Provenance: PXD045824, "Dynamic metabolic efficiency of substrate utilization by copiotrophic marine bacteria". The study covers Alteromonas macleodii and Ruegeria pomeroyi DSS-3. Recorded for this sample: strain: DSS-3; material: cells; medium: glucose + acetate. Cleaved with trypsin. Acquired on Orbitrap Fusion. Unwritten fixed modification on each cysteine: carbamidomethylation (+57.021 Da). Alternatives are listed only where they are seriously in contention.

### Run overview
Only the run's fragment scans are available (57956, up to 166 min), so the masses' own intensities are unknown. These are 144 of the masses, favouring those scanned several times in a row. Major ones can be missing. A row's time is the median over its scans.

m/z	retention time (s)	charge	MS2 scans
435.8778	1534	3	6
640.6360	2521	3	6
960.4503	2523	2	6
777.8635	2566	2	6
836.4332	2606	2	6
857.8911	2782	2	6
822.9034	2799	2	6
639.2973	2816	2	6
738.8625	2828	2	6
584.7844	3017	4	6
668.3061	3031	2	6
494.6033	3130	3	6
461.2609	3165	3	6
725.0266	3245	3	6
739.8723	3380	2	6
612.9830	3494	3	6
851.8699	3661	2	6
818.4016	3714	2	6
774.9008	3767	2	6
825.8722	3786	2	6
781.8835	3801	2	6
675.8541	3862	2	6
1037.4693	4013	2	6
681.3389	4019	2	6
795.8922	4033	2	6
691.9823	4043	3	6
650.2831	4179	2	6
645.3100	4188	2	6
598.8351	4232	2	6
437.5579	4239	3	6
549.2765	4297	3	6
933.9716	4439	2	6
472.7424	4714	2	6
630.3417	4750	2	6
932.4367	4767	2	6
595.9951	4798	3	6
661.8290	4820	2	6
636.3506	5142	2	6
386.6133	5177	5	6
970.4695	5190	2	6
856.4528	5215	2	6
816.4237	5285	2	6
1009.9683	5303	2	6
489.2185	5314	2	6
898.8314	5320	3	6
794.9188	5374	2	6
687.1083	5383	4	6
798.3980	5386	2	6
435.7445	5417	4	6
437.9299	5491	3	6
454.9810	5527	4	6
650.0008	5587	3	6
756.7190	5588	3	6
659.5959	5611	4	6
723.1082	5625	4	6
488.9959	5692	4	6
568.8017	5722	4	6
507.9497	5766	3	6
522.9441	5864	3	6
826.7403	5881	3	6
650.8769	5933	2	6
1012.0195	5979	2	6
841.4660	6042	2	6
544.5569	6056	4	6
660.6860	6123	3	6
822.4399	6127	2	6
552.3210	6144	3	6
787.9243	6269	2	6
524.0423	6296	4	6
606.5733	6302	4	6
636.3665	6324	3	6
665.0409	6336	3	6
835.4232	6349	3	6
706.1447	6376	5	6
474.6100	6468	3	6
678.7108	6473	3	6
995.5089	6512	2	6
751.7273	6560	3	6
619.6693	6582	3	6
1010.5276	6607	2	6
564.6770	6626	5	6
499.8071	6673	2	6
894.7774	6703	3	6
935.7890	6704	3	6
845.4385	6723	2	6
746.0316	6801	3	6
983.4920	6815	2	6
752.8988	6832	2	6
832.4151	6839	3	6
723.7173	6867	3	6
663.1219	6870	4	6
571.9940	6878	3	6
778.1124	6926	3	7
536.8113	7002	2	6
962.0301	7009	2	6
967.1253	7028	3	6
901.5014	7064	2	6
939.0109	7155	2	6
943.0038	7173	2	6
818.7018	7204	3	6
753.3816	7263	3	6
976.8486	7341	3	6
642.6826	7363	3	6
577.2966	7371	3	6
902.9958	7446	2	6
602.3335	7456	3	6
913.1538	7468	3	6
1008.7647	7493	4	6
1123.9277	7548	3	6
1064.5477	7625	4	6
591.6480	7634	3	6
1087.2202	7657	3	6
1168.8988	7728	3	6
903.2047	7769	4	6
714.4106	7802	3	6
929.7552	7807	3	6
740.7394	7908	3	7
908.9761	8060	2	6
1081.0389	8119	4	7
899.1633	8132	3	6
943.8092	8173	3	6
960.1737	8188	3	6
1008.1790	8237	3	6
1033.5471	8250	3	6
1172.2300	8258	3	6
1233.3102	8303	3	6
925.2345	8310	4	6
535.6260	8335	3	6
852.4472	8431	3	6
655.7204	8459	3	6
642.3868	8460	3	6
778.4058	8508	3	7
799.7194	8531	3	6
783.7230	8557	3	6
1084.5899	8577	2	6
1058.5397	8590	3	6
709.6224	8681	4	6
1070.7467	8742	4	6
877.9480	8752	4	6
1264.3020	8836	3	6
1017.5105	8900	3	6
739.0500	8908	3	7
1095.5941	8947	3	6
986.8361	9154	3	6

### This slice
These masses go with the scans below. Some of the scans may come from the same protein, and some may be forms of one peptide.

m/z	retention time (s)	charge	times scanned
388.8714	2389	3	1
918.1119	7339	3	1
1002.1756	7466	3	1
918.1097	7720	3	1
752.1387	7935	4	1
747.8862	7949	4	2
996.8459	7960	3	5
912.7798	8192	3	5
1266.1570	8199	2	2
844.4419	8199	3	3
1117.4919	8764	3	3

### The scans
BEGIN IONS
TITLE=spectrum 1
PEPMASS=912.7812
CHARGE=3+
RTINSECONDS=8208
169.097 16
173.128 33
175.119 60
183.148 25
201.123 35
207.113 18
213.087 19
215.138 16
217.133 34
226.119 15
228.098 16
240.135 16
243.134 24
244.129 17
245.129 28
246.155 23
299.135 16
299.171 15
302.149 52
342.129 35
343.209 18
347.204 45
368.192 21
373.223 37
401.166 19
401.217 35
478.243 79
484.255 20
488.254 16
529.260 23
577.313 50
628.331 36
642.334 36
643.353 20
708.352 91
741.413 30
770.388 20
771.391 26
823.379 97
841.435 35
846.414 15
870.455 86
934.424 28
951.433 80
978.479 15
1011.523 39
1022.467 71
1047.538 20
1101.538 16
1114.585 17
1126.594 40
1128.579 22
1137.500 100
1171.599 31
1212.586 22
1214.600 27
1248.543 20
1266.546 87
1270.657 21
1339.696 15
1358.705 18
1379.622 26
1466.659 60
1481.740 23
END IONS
Fragment annotation: y10+ (1137.50) | y7+ (823.38) | y6+ (708.35) | y11+ (1266.55) | b8+ (870.46) | y8+ (951.43) | y4+ (478.24) | y9+ (1022.47) | y1+ (175.12) | y13+ (1466.66) | PFG internal (302.15) | y5+ (577.31) | y3+ (347.20) | b6+ (628.33) | SL internal (201.12) | PFGV internal (401.22) | PF-CO internal (217.13) | SL-CO internal (173.13) | b11+ (1171.60) | b7+ (741.41) | PF internal (245.13) | y12+ (1379.62) | LE internal (243.13) | y2+ (246.16) | b12+ (1270.66) | y11-H2O+ (1248.54) | b9++ (484.26) | DDGI internal (401.17) | b10+ (1114.59) | KD internal (244.13) | LE-CO internal (215.14) | b13-H2O+ (1339.70)
Sequence: VKDDGILEPFGVSLEDAQDMVMTAR
Estimated probability: 0.99
From: Transcription termination/antitermination protein NusA (nusA, Q5LWL2)

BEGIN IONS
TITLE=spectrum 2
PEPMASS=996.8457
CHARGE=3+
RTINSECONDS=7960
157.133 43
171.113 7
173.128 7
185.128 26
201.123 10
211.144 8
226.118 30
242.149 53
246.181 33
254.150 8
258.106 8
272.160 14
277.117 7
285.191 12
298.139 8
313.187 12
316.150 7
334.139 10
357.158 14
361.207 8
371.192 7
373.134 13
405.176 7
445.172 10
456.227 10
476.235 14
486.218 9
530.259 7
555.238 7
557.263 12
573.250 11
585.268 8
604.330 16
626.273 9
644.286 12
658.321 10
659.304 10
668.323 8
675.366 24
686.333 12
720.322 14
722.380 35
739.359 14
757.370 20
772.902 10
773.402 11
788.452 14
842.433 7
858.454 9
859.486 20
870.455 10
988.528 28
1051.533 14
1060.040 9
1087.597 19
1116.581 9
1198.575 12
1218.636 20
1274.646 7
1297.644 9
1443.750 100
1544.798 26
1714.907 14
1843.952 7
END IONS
Fragment annotation: y13+ (1443.75) | b3+ (242.15) | a2+ (157.13) | y13++ (722.38) | y2+ (246.18) | PQ internal (226.12) | y9+ (988.53) | b2+ (185.13) | y14+ (1544.80) | y6+ (675.37) | y8+ (859.49) | b8+ (757.37) | y11+ (1218.64) | y10+ (1087.60) | y5+ (604.33) | y19-NH3++ (1051.53) | y16+ (1714.91) | y7+ (788.45) | GLT internal (272.16) | PQM internal (357.16) | y4+ (476.24) | b8-H2O+ (739.36) | GAED internal (373.13) | b4+ (313.19) | a4+ (285.19) | b7+ (644.29) | y14++ iso1 (773.40) | y14++ (772.90) | FEG internal (334.14) | PQMV internal (456.23) | b9+ (870.46) | SL internal (201.12) | y20++ (1116.58) | b7-H2O+ (626.27) | y19++ (1060.04) | DSL-H2O internal (298.14) | GAE internal (258.11) | y3+ (361.21) | GLT-H2O internal (254.15) | PQMVE internal (585.27) | DSL internal (316.15) | y17+ (1843.95) | LG internal (171.11) | SL-CO internal (173.13) | FE internal (277.12) | LGAE internal (371.19) | QFE internal (405.18)
Sequence: ALGAEDSLIQFEGLTPQMVEALAKDDVK
Estimated probability: 0.99
From: Transcription termination/antitermination protein NusA (nusA, Q5LWL2)

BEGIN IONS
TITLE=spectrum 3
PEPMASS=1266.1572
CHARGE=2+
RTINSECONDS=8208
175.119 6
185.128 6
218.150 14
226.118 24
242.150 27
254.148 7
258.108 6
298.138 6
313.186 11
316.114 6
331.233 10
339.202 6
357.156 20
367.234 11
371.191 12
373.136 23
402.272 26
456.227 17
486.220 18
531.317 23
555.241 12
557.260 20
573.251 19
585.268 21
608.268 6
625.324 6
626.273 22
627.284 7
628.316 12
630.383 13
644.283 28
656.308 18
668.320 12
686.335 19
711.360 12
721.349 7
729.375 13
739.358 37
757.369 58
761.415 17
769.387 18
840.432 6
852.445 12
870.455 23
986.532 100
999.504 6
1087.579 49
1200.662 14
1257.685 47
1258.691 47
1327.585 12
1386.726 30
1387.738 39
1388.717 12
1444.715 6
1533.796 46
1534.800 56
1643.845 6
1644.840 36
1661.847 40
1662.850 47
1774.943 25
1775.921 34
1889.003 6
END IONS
Compared with scan 2, this peptide measures about 457.22 Da lighter. The peaks in common include scan 2's b2+, b3+, b4+, b7+, b8+ and b9+. Shifted by that mass: that scan's y6+ to 218.15 (y2+ here), y7+ to 331.23 (y3+ here), y8+ to 402.27 (y4+ here), y9+ to 531.32 (y5+ here), y10+ to 630.38 (y6+ here).
Fragment annotation: y9+ (986.53) | b8+ (757.37) | y14+ iso1 (1534.80) | y10+ (1087.58) | y15+ iso1 (1662.85) | y12+ iso1 (1258.69) | y12+ (1257.69) | y14+ (1533.80) | y15+ (1661.85) | y13+ iso1 (1387.74) | b8-H2O+ (739.36) | y15-NH3+ (1644.84) | y13+ (1386.73) | b7+ (644.28) | b3+ (242.15) | y4+ (402.27) | y16+ (1774.94) | PQ internal (226.12) | y5+ (531.32) | GAED internal (373.14) | b9+ (870.46) | b7-H2O+ (626.27) | PQMVE internal (585.27) | PQM internal (357.16) | b6+ (557.26) | PQMVEA internal (656.31) | PQMV internal (456.23) | y7+ (761.42) | y11+ (1200.66) | y2+ (218.15) | a8+ (729.38) | y6+ (630.38) | b9-H2O+ (852.45) | LGAE internal (371.19) | b4+ (313.19) | y3+ (331.23) | b2+ (185.13) | b14+ (1444.72) | AED internal (316.11) | y15-H2O+ (1643.85) | GAE internal (258.11)
Sequence: ALGAEDSLIQFEGLTPQMVEALAK
Estimated probability: 0.99
From: Transcription termination/antitermination protein NusA (nusA, Q5LWL2)

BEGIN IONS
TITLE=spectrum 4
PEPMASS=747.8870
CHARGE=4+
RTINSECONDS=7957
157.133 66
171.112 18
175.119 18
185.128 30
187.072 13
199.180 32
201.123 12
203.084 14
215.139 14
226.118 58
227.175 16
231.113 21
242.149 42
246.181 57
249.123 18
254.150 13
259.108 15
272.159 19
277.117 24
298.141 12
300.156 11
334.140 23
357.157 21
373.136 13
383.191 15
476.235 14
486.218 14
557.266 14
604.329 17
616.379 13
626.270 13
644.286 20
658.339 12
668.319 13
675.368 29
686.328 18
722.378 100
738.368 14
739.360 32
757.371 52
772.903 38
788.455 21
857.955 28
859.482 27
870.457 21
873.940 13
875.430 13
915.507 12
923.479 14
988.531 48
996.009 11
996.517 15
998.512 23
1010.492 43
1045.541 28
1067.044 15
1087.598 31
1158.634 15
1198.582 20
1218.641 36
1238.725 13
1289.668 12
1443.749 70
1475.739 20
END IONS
The same neutral mass as scan 2, at another charge and at about the same time. Recurring here: scan 2's y7+, y8+, y9+, y10+, y11+, y13+, y13++ and y14++.
Fragment annotation: y13++ (722.38) | y13+ (1443.75) | a2+ (157.13) | PQ internal (226.12) | y2+ (246.18) | b8+ (757.37) | y9+ (988.53) | b3+ (242.15) | y14++ (772.90) | y11+ (1218.64) | b8-H2O+ (739.36) | LI-CO internal (199.18) | y10+ (1087.60) | b2+ (185.13) | y6+ (675.37) | y16++ (857.96) | y8+ (859.48) | FE internal (277.12) | FEG internal (334.14) | b10+ (998.51) | PQM internal (357.16) | b9+ (870.46) | y7+ (788.46) | b7+ (644.29) | GLT internal (272.16) | FE-CO internal (249.12) | LG internal (171.11) | y5+ (604.33) | LI internal (227.18) | y18++ iso1 (996.52) | FE-H2O internal (259.11) | y4+ (476.24) | LT internal (215.14) | EG internal (187.07) | GLT-H2O internal (254.15) | GAED internal (373.14) | SL internal (201.12) | y6-NH3+ (658.34) | EGL internal (300.16) | y18++ (996.01)
Sequence: ALGAEDSLIQFEGLTPQMVEALAKDDVK
Estimated probability: 0.99
From: Transcription termination/antitermination protein NusA (nusA, Q5LWL2)

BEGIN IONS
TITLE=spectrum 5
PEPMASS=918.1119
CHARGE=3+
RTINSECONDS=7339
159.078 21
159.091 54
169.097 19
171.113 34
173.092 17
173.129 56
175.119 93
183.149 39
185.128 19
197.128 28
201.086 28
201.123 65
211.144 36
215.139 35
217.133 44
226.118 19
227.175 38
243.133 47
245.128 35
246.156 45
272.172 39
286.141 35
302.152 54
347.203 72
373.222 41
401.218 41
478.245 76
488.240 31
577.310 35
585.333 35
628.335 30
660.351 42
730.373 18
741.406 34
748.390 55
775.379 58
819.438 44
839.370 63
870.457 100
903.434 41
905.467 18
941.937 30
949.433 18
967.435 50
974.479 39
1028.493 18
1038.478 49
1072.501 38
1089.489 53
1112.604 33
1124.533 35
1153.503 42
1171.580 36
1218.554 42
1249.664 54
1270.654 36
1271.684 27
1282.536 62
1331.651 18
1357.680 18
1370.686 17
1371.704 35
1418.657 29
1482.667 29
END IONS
Against scan 1, this peptide measures about 15.99 Da heavier. The peaks in common include scan 1's b8+, b11+, b12+, y1+, y2+, y3+, y4+ and y5+. Shifted by that mass: scan 1's y7+ to 839.37, y8+ to 967.44, y9+ to 1038.48, y10+ to 1153.50, y11+ to 1282.54.
Fragment annotation: b8+ (870.46) | y1+ (175.12) | y4+ (478.25) | y3+ (347.20) | y7+ (839.37) | y11+ (1282.54) | y7-CH4SO+ (775.38) | PFG internal (302.15) | y8+ (967.44) | y9+ (1038.48) | y2+ (246.16) | y6-CH4SO+ (660.35) | y10+ (1153.50) | y8-CH4SO+ (903.43) | PFGV internal (401.22) | b11+ (1171.58) | b2-NH3+ (211.14) | b12+ (1270.65) | y5+ (577.31) | DGI internal (286.14) | b7+ (741.41) | b6+ (628.34) | y17++ (941.94) | y13-CH4SO+ (1418.66) | y13+ (1482.67) | y8-H2O+ (949.43) | b13+ (1357.68)
Sequence: VKDDGILEPFGVSLEDAQDM[+15.9949]VMTAR
Estimated probability: 0.99
From: Transcription termination/antitermination protein NusA (nusA, Q5LWL2)

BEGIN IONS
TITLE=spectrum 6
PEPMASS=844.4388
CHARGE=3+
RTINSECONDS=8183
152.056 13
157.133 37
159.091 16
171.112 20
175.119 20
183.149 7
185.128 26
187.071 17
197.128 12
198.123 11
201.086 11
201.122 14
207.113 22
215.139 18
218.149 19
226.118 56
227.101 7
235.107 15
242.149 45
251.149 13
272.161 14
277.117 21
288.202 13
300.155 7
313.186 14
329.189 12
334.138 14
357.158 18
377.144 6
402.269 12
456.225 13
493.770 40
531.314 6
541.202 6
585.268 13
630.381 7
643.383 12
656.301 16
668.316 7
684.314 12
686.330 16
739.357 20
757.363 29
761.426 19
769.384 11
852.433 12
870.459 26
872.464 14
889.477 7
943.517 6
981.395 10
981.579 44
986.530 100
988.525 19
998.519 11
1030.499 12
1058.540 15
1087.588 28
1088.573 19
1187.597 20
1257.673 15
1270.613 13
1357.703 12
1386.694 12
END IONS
Same neutral mass as scan 3, at another charge and at about the same time. The peaks in common include scan 3's y2+, y4+, y5+, y6+, y7+, y9+, y10+ and y12+.
Fragment annotation: y9+ (986.53) | PQ internal (226.12) | b3+ (242.15) | y9++ (493.77) | a2+ (157.13) | b8+ (757.36) | y10+ (1087.59) | b9+ (870.46) | b2+ (185.13) | FE internal (277.12) | LG internal (171.11) | b8-H2O+ (739.36) | y7+ (761.43) | y2+ (218.15) | LT internal (215.14) | PQM internal (357.16) | EG internal (187.07) | PQMVEA internal (656.30) | y12+ (1257.67) | GLT internal (272.16) | b4+ (313.19) | FEG internal (334.14) | y8-NH3+ (872.46) | y2-NH3+ (201.12) | PQMV internal (456.23) | PQMVE internal (585.27) | b9-H2O+ (852.43) | LT-H2O internal (197.13) | y4+ (402.27) | AE internal (201.09) | PQ-CO internal (198.12) | b10+ (998.52) | y8+ (889.48) | EGL internal (300.16) | y6+ (630.38) | y5+ (531.31)
Sequence: ALGAEDSLIQFEGLTPQMVEALAK
Estimated probability: 0.99
From: Transcription termination/antitermination protein NusA (nusA, Q5LWL2)

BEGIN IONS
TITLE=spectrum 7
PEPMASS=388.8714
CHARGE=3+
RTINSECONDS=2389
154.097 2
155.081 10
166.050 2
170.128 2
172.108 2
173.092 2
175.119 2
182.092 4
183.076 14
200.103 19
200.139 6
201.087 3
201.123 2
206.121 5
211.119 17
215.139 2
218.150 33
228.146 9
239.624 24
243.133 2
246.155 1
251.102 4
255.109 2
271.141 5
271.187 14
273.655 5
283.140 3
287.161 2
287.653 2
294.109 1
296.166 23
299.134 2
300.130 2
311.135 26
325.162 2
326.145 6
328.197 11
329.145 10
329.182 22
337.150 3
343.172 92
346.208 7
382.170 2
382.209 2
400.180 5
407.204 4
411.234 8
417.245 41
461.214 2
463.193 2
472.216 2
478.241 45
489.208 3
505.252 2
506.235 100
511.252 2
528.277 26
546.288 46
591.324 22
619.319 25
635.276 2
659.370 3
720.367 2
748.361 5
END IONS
Fragment annotation: b4+ (506.24) | b3+ (343.17) | y5+ (546.29) | a4+ (478.24) | y4+ (417.25) | y2+ (218.15) | y5-H2O+ (528.28) | EAQ-H2O internal (311.14) | b5+ (619.32) | a5+ (591.32) | y3-NH3+ (329.18) | AQ internal (200.10) | b2-NH3+ (211.12) | EA-H2O internal (183.08) | y3-H2O+ (328.20) | EAQ internal (329.15) | b2+ (228.15) | y3+ (346.21) | b3-NH3+ (326.15) | y2-H2O+ (200.14) | b6+ (748.36) | AQA internal (271.14) | EAQA internal (400.18) | b4-NH3+ (489.21) | EA internal (201.09) | y6+ (659.37) | a6+ (720.37) | LE-CO internal (215.14) | EA-CO internal (173.09) | AQ-CO internal (172.11) | LE internal (243.13) | y2-NH3+ (201.12) | b3-H2O+ (325.16)
Sequence: ARDYLEAQAK
Estimated probability: 0.99
From: Transcription termination/antitermination protein NusA (nusA, Q5LWL2)

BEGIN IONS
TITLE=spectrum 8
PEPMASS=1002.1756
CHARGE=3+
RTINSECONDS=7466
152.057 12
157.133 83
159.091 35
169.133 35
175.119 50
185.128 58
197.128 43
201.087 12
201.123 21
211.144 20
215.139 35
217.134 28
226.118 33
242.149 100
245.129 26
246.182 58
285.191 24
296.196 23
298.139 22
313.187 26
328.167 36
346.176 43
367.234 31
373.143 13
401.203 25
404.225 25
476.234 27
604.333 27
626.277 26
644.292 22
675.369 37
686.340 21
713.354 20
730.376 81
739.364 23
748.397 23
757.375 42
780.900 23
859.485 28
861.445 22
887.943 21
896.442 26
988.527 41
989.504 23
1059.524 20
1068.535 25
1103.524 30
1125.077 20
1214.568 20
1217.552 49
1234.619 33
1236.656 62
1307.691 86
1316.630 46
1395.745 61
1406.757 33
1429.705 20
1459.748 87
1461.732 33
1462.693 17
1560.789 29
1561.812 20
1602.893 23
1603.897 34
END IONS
Compared with scan 4, this peptide measures about 15.99 Da heavier. Recurring here: that scan's b7+, b8+, y2+, y4+, y5+, y6+, y8+ and y9+. Moved by the same mass, divided by the ion's charge: scan 4's y11+ to 1234.62, y13+ to 1459.75, y13++ to 730.38, y14++ to 780.90.
Fragment annotation: b3+ (242.15) | y13+ (1459.75) | a2+ (157.13) | y13++ (730.38) | y13-CH4SO+ (1395.75) | y2+ (246.18) | b2+ (185.13) | LT-H2O internal (197.13) | b8+ (757.38) | y9+ (988.53) | y6+ (675.37) | LT internal (215.14) | y11+ (1234.62) | PQ internal (226.12) | y14+ (1560.79) | y8+ (859.49) | y5+ (604.33) | y4+ (476.23) | b4+ (313.19) | b7-H2O+ (626.28) | EGLT internal (401.20) | a4+ (285.19) | y14++ (780.90) | b8-H2O+ (739.36) | b7+ (644.29) | SL internal (201.12) | y19-NH3++ (1059.52) | b27++ (1429.71) | AE internal (201.09)
Sequence: ALGAEDSLIQFEGLTPQM[+15.9949]VEALAKDDVK
Estimated probability: 0.99
From: Transcription termination/antitermination protein NusA (nusA, Q5LWL2)

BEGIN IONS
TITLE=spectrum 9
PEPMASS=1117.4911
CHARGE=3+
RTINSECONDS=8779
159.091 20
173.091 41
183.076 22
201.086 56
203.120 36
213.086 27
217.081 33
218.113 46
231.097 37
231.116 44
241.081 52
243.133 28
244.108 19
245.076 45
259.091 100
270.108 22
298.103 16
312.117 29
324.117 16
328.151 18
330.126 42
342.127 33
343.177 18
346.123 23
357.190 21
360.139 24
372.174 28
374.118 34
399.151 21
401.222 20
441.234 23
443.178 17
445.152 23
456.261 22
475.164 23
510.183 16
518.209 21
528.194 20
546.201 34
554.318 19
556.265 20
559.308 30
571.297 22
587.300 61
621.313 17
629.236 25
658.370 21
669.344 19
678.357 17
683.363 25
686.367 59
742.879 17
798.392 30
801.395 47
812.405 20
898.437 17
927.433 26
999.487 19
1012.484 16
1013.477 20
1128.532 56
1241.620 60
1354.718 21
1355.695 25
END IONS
Fragment annotation: b5+ (587.30) | b11+ (1241.62) | b6+ (686.37) | b10+ (1128.53) | b7+ (801.40) | y3+ (218.11) | b2+ (231.12) | EEA internal (330.13) | a2+ (203.12) | DEE internal (374.12) | EET-H2O internal (342.13) | a5+ (559.31) | EEA-H2O internal (312.12) | LEE internal (372.17) | PTELLE internal (683.36) | EET internal (360.14) | TDE internal (346.12) | PTEL internal (441.23) | TDEE internal (475.16) | LGWV internal (456.26) | b12+ (1354.72) | a6+ (658.37) | LGW internal (357.19) | immonium W (159.09) | b4+ (401.22) | b9+ (999.49) | PTELL internal (554.32) | GWV internal (343.18) | PTE internal (328.15) | b8+ (898.44) | DPTE internal (443.18)
Sequence: VMLGWVDPTELLEEAEETEEGETATDEEAGA
Estimated probability: 0.90
From: Transcription termination/antitermination protein NusA (nusA, Q5LWL2)

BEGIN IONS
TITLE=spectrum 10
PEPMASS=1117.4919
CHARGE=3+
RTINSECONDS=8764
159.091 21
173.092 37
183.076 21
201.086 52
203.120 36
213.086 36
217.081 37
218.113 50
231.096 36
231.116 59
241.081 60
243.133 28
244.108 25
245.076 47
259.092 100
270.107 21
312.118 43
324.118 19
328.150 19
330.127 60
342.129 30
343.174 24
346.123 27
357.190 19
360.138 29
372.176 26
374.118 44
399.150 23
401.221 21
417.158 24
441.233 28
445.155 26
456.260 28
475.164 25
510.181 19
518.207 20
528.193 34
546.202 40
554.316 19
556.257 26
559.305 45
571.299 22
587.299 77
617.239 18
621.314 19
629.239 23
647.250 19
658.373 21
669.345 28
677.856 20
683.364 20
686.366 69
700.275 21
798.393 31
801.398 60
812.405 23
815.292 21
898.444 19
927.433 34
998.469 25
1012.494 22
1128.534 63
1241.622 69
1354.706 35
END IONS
Same precursor as scan 9 and at about the same time. The peaks in common include that scan's b5+, b6+, b7+, b8+, b10+, b11+, b12+ and y3+.
Fragment annotation: b5+ (587.30) | b11+ (1241.62) | b6+ (686.37) | b10+ (1128.53) | EEA internal (330.13) | b7+ (801.40) | b2+ (231.12) | y3+ (218.11) | a5+ (559.31) | DEE internal (374.12) | EEA-H2O internal (312.12) | a2+ (203.12) | b12+ (1354.71) | EET-H2O internal (342.13) | EET internal (360.14) | LGWV internal (456.26) | PTEL internal (441.23) | TDE internal (346.12) | LEE internal (372.18) | EEGE internal (445.16) | TDEE internal (475.16) | TEEG internal (417.16) | GWV internal (343.17) | b4+ (401.22) | a6+ (658.37) | immonium W (159.09) | PTELLE internal (683.36) | LGW internal (357.19) | PTE internal (328.15) | PTELL internal (554.32) | b8+ (898.44)
Sequence: VMLGWVDPTELLEEAEETEEGETATDEEAGA
Estimated probability: 0.90
From: Transcription termination/antitermination protein NusA (nusA, Q5LWL2)

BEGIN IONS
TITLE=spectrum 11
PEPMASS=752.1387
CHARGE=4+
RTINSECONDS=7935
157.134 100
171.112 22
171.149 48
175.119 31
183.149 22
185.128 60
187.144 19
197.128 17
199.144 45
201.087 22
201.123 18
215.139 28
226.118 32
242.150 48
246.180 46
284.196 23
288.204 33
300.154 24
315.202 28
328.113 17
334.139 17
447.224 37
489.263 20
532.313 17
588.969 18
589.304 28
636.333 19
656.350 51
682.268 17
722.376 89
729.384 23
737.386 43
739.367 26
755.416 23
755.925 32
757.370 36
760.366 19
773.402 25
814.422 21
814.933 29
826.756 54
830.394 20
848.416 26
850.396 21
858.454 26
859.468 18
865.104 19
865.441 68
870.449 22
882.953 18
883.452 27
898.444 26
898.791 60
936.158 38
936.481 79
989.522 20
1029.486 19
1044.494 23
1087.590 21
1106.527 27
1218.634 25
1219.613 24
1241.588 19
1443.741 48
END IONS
Fragment annotation: a2+ (157.13) | b2+ (185.13) | b3+ (242.15) | y2+ (246.18) | b8+ (757.37) | b8-H2O+ (739.37) | b9+ (870.45) | y10+ (1087.59)
Sequence: ALGAEDSLIQFEGLTPQM[+15.9949]VEALAKDDVK selected as M+1
Estimated probability: 0.60
Alternative assignments: other 0.40
From: Transcription termination/antitermination protein NusA (nusA, Q5LWL2), if the peptide is right

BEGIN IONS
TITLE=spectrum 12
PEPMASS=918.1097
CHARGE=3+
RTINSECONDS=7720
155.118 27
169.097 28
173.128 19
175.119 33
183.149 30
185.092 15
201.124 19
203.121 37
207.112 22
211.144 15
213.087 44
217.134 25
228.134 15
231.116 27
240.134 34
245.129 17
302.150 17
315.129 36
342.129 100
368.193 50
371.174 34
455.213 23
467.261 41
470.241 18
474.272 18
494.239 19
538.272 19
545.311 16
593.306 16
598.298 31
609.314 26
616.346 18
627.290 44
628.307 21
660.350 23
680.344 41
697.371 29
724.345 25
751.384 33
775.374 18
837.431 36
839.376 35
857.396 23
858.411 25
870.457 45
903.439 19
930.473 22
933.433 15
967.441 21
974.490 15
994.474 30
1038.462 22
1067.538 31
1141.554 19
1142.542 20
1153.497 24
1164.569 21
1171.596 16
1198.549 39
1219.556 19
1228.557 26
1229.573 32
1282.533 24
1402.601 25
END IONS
The same precursor as scan 5, but 6 min later. A modification may sit on another residue here, which would move the fragments between the two sites. The peaks in common include scan 5's b8+, b11+, y1+, y7+, y8+, y9+, y10+ and y11+.
Fragment annotation: b8+ (870.46) | y7+ (839.38) | y1+ (175.12) | y6+ (724.35) | y10+ (1153.50) | y11+ (1282.53) | y6-CH4SO+ (660.35) | y9+ (1038.46) | y8+ (967.44) | y4+ (494.24) | y8-CH4SO+ (903.44) | y7-CH4SO+ (775.37) | b11+ (1171.60) | y5+ (593.31) | b2-NH3+ (211.14) | y17-NH3++ (933.43)
Sequence: VKDDGILEPFGVSLEDAQDMVM[+15.9949]TAR
Estimated probability: 0.90
From: Transcription termination/antitermination protein NusA (nusA, Q5LWL2)

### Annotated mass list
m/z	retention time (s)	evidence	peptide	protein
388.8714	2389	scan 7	ARDYLEAQAK	nusA
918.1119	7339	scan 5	VKDDGILEPFGVSLEDAQDM[+15.9949]VMTAR	nusA
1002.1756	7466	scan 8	ALGAEDSLIQFEGLTPQM[+15.9949]VEALAKDDVK	nusA
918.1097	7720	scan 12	VKDDGILEPFGVSLEDAQDMVM[+15.9949]TAR	nusA
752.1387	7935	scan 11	ALGAEDSLIQFEGLTPQM[+15.9949]VEALAKDDVK selected as M+1 (uncertain)	nusA, if the peptide is right
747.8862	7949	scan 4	ALGAEDSLIQFEGLTPQMVEALAKDDVK	nusA
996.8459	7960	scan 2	ALGAEDSLIQFEGLTPQMVEALAKDDVK	nusA
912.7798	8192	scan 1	VKDDGILEPFGVSLEDAQDMVMTAR	nusA
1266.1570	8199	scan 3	ALGAEDSLIQFEGLTPQMVEALAK	nusA
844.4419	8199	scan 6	ALGAEDSLIQFEGLTPQMVEALAK	nusA
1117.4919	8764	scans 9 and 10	VMLGWVDPTELLEEAEETEEGETATDEEAGA	nusA

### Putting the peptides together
- Scans 1, 2, 3, 4, 5, 6, 7, 8, 9, 10 and 12: 5 peptides of Transcription termination/antitermination protein NusA (nusA, Q5LWL2). These scans cover residues 417-426, 434-461 and 486-541 of its 541 residues. Scan 11 may belong here too.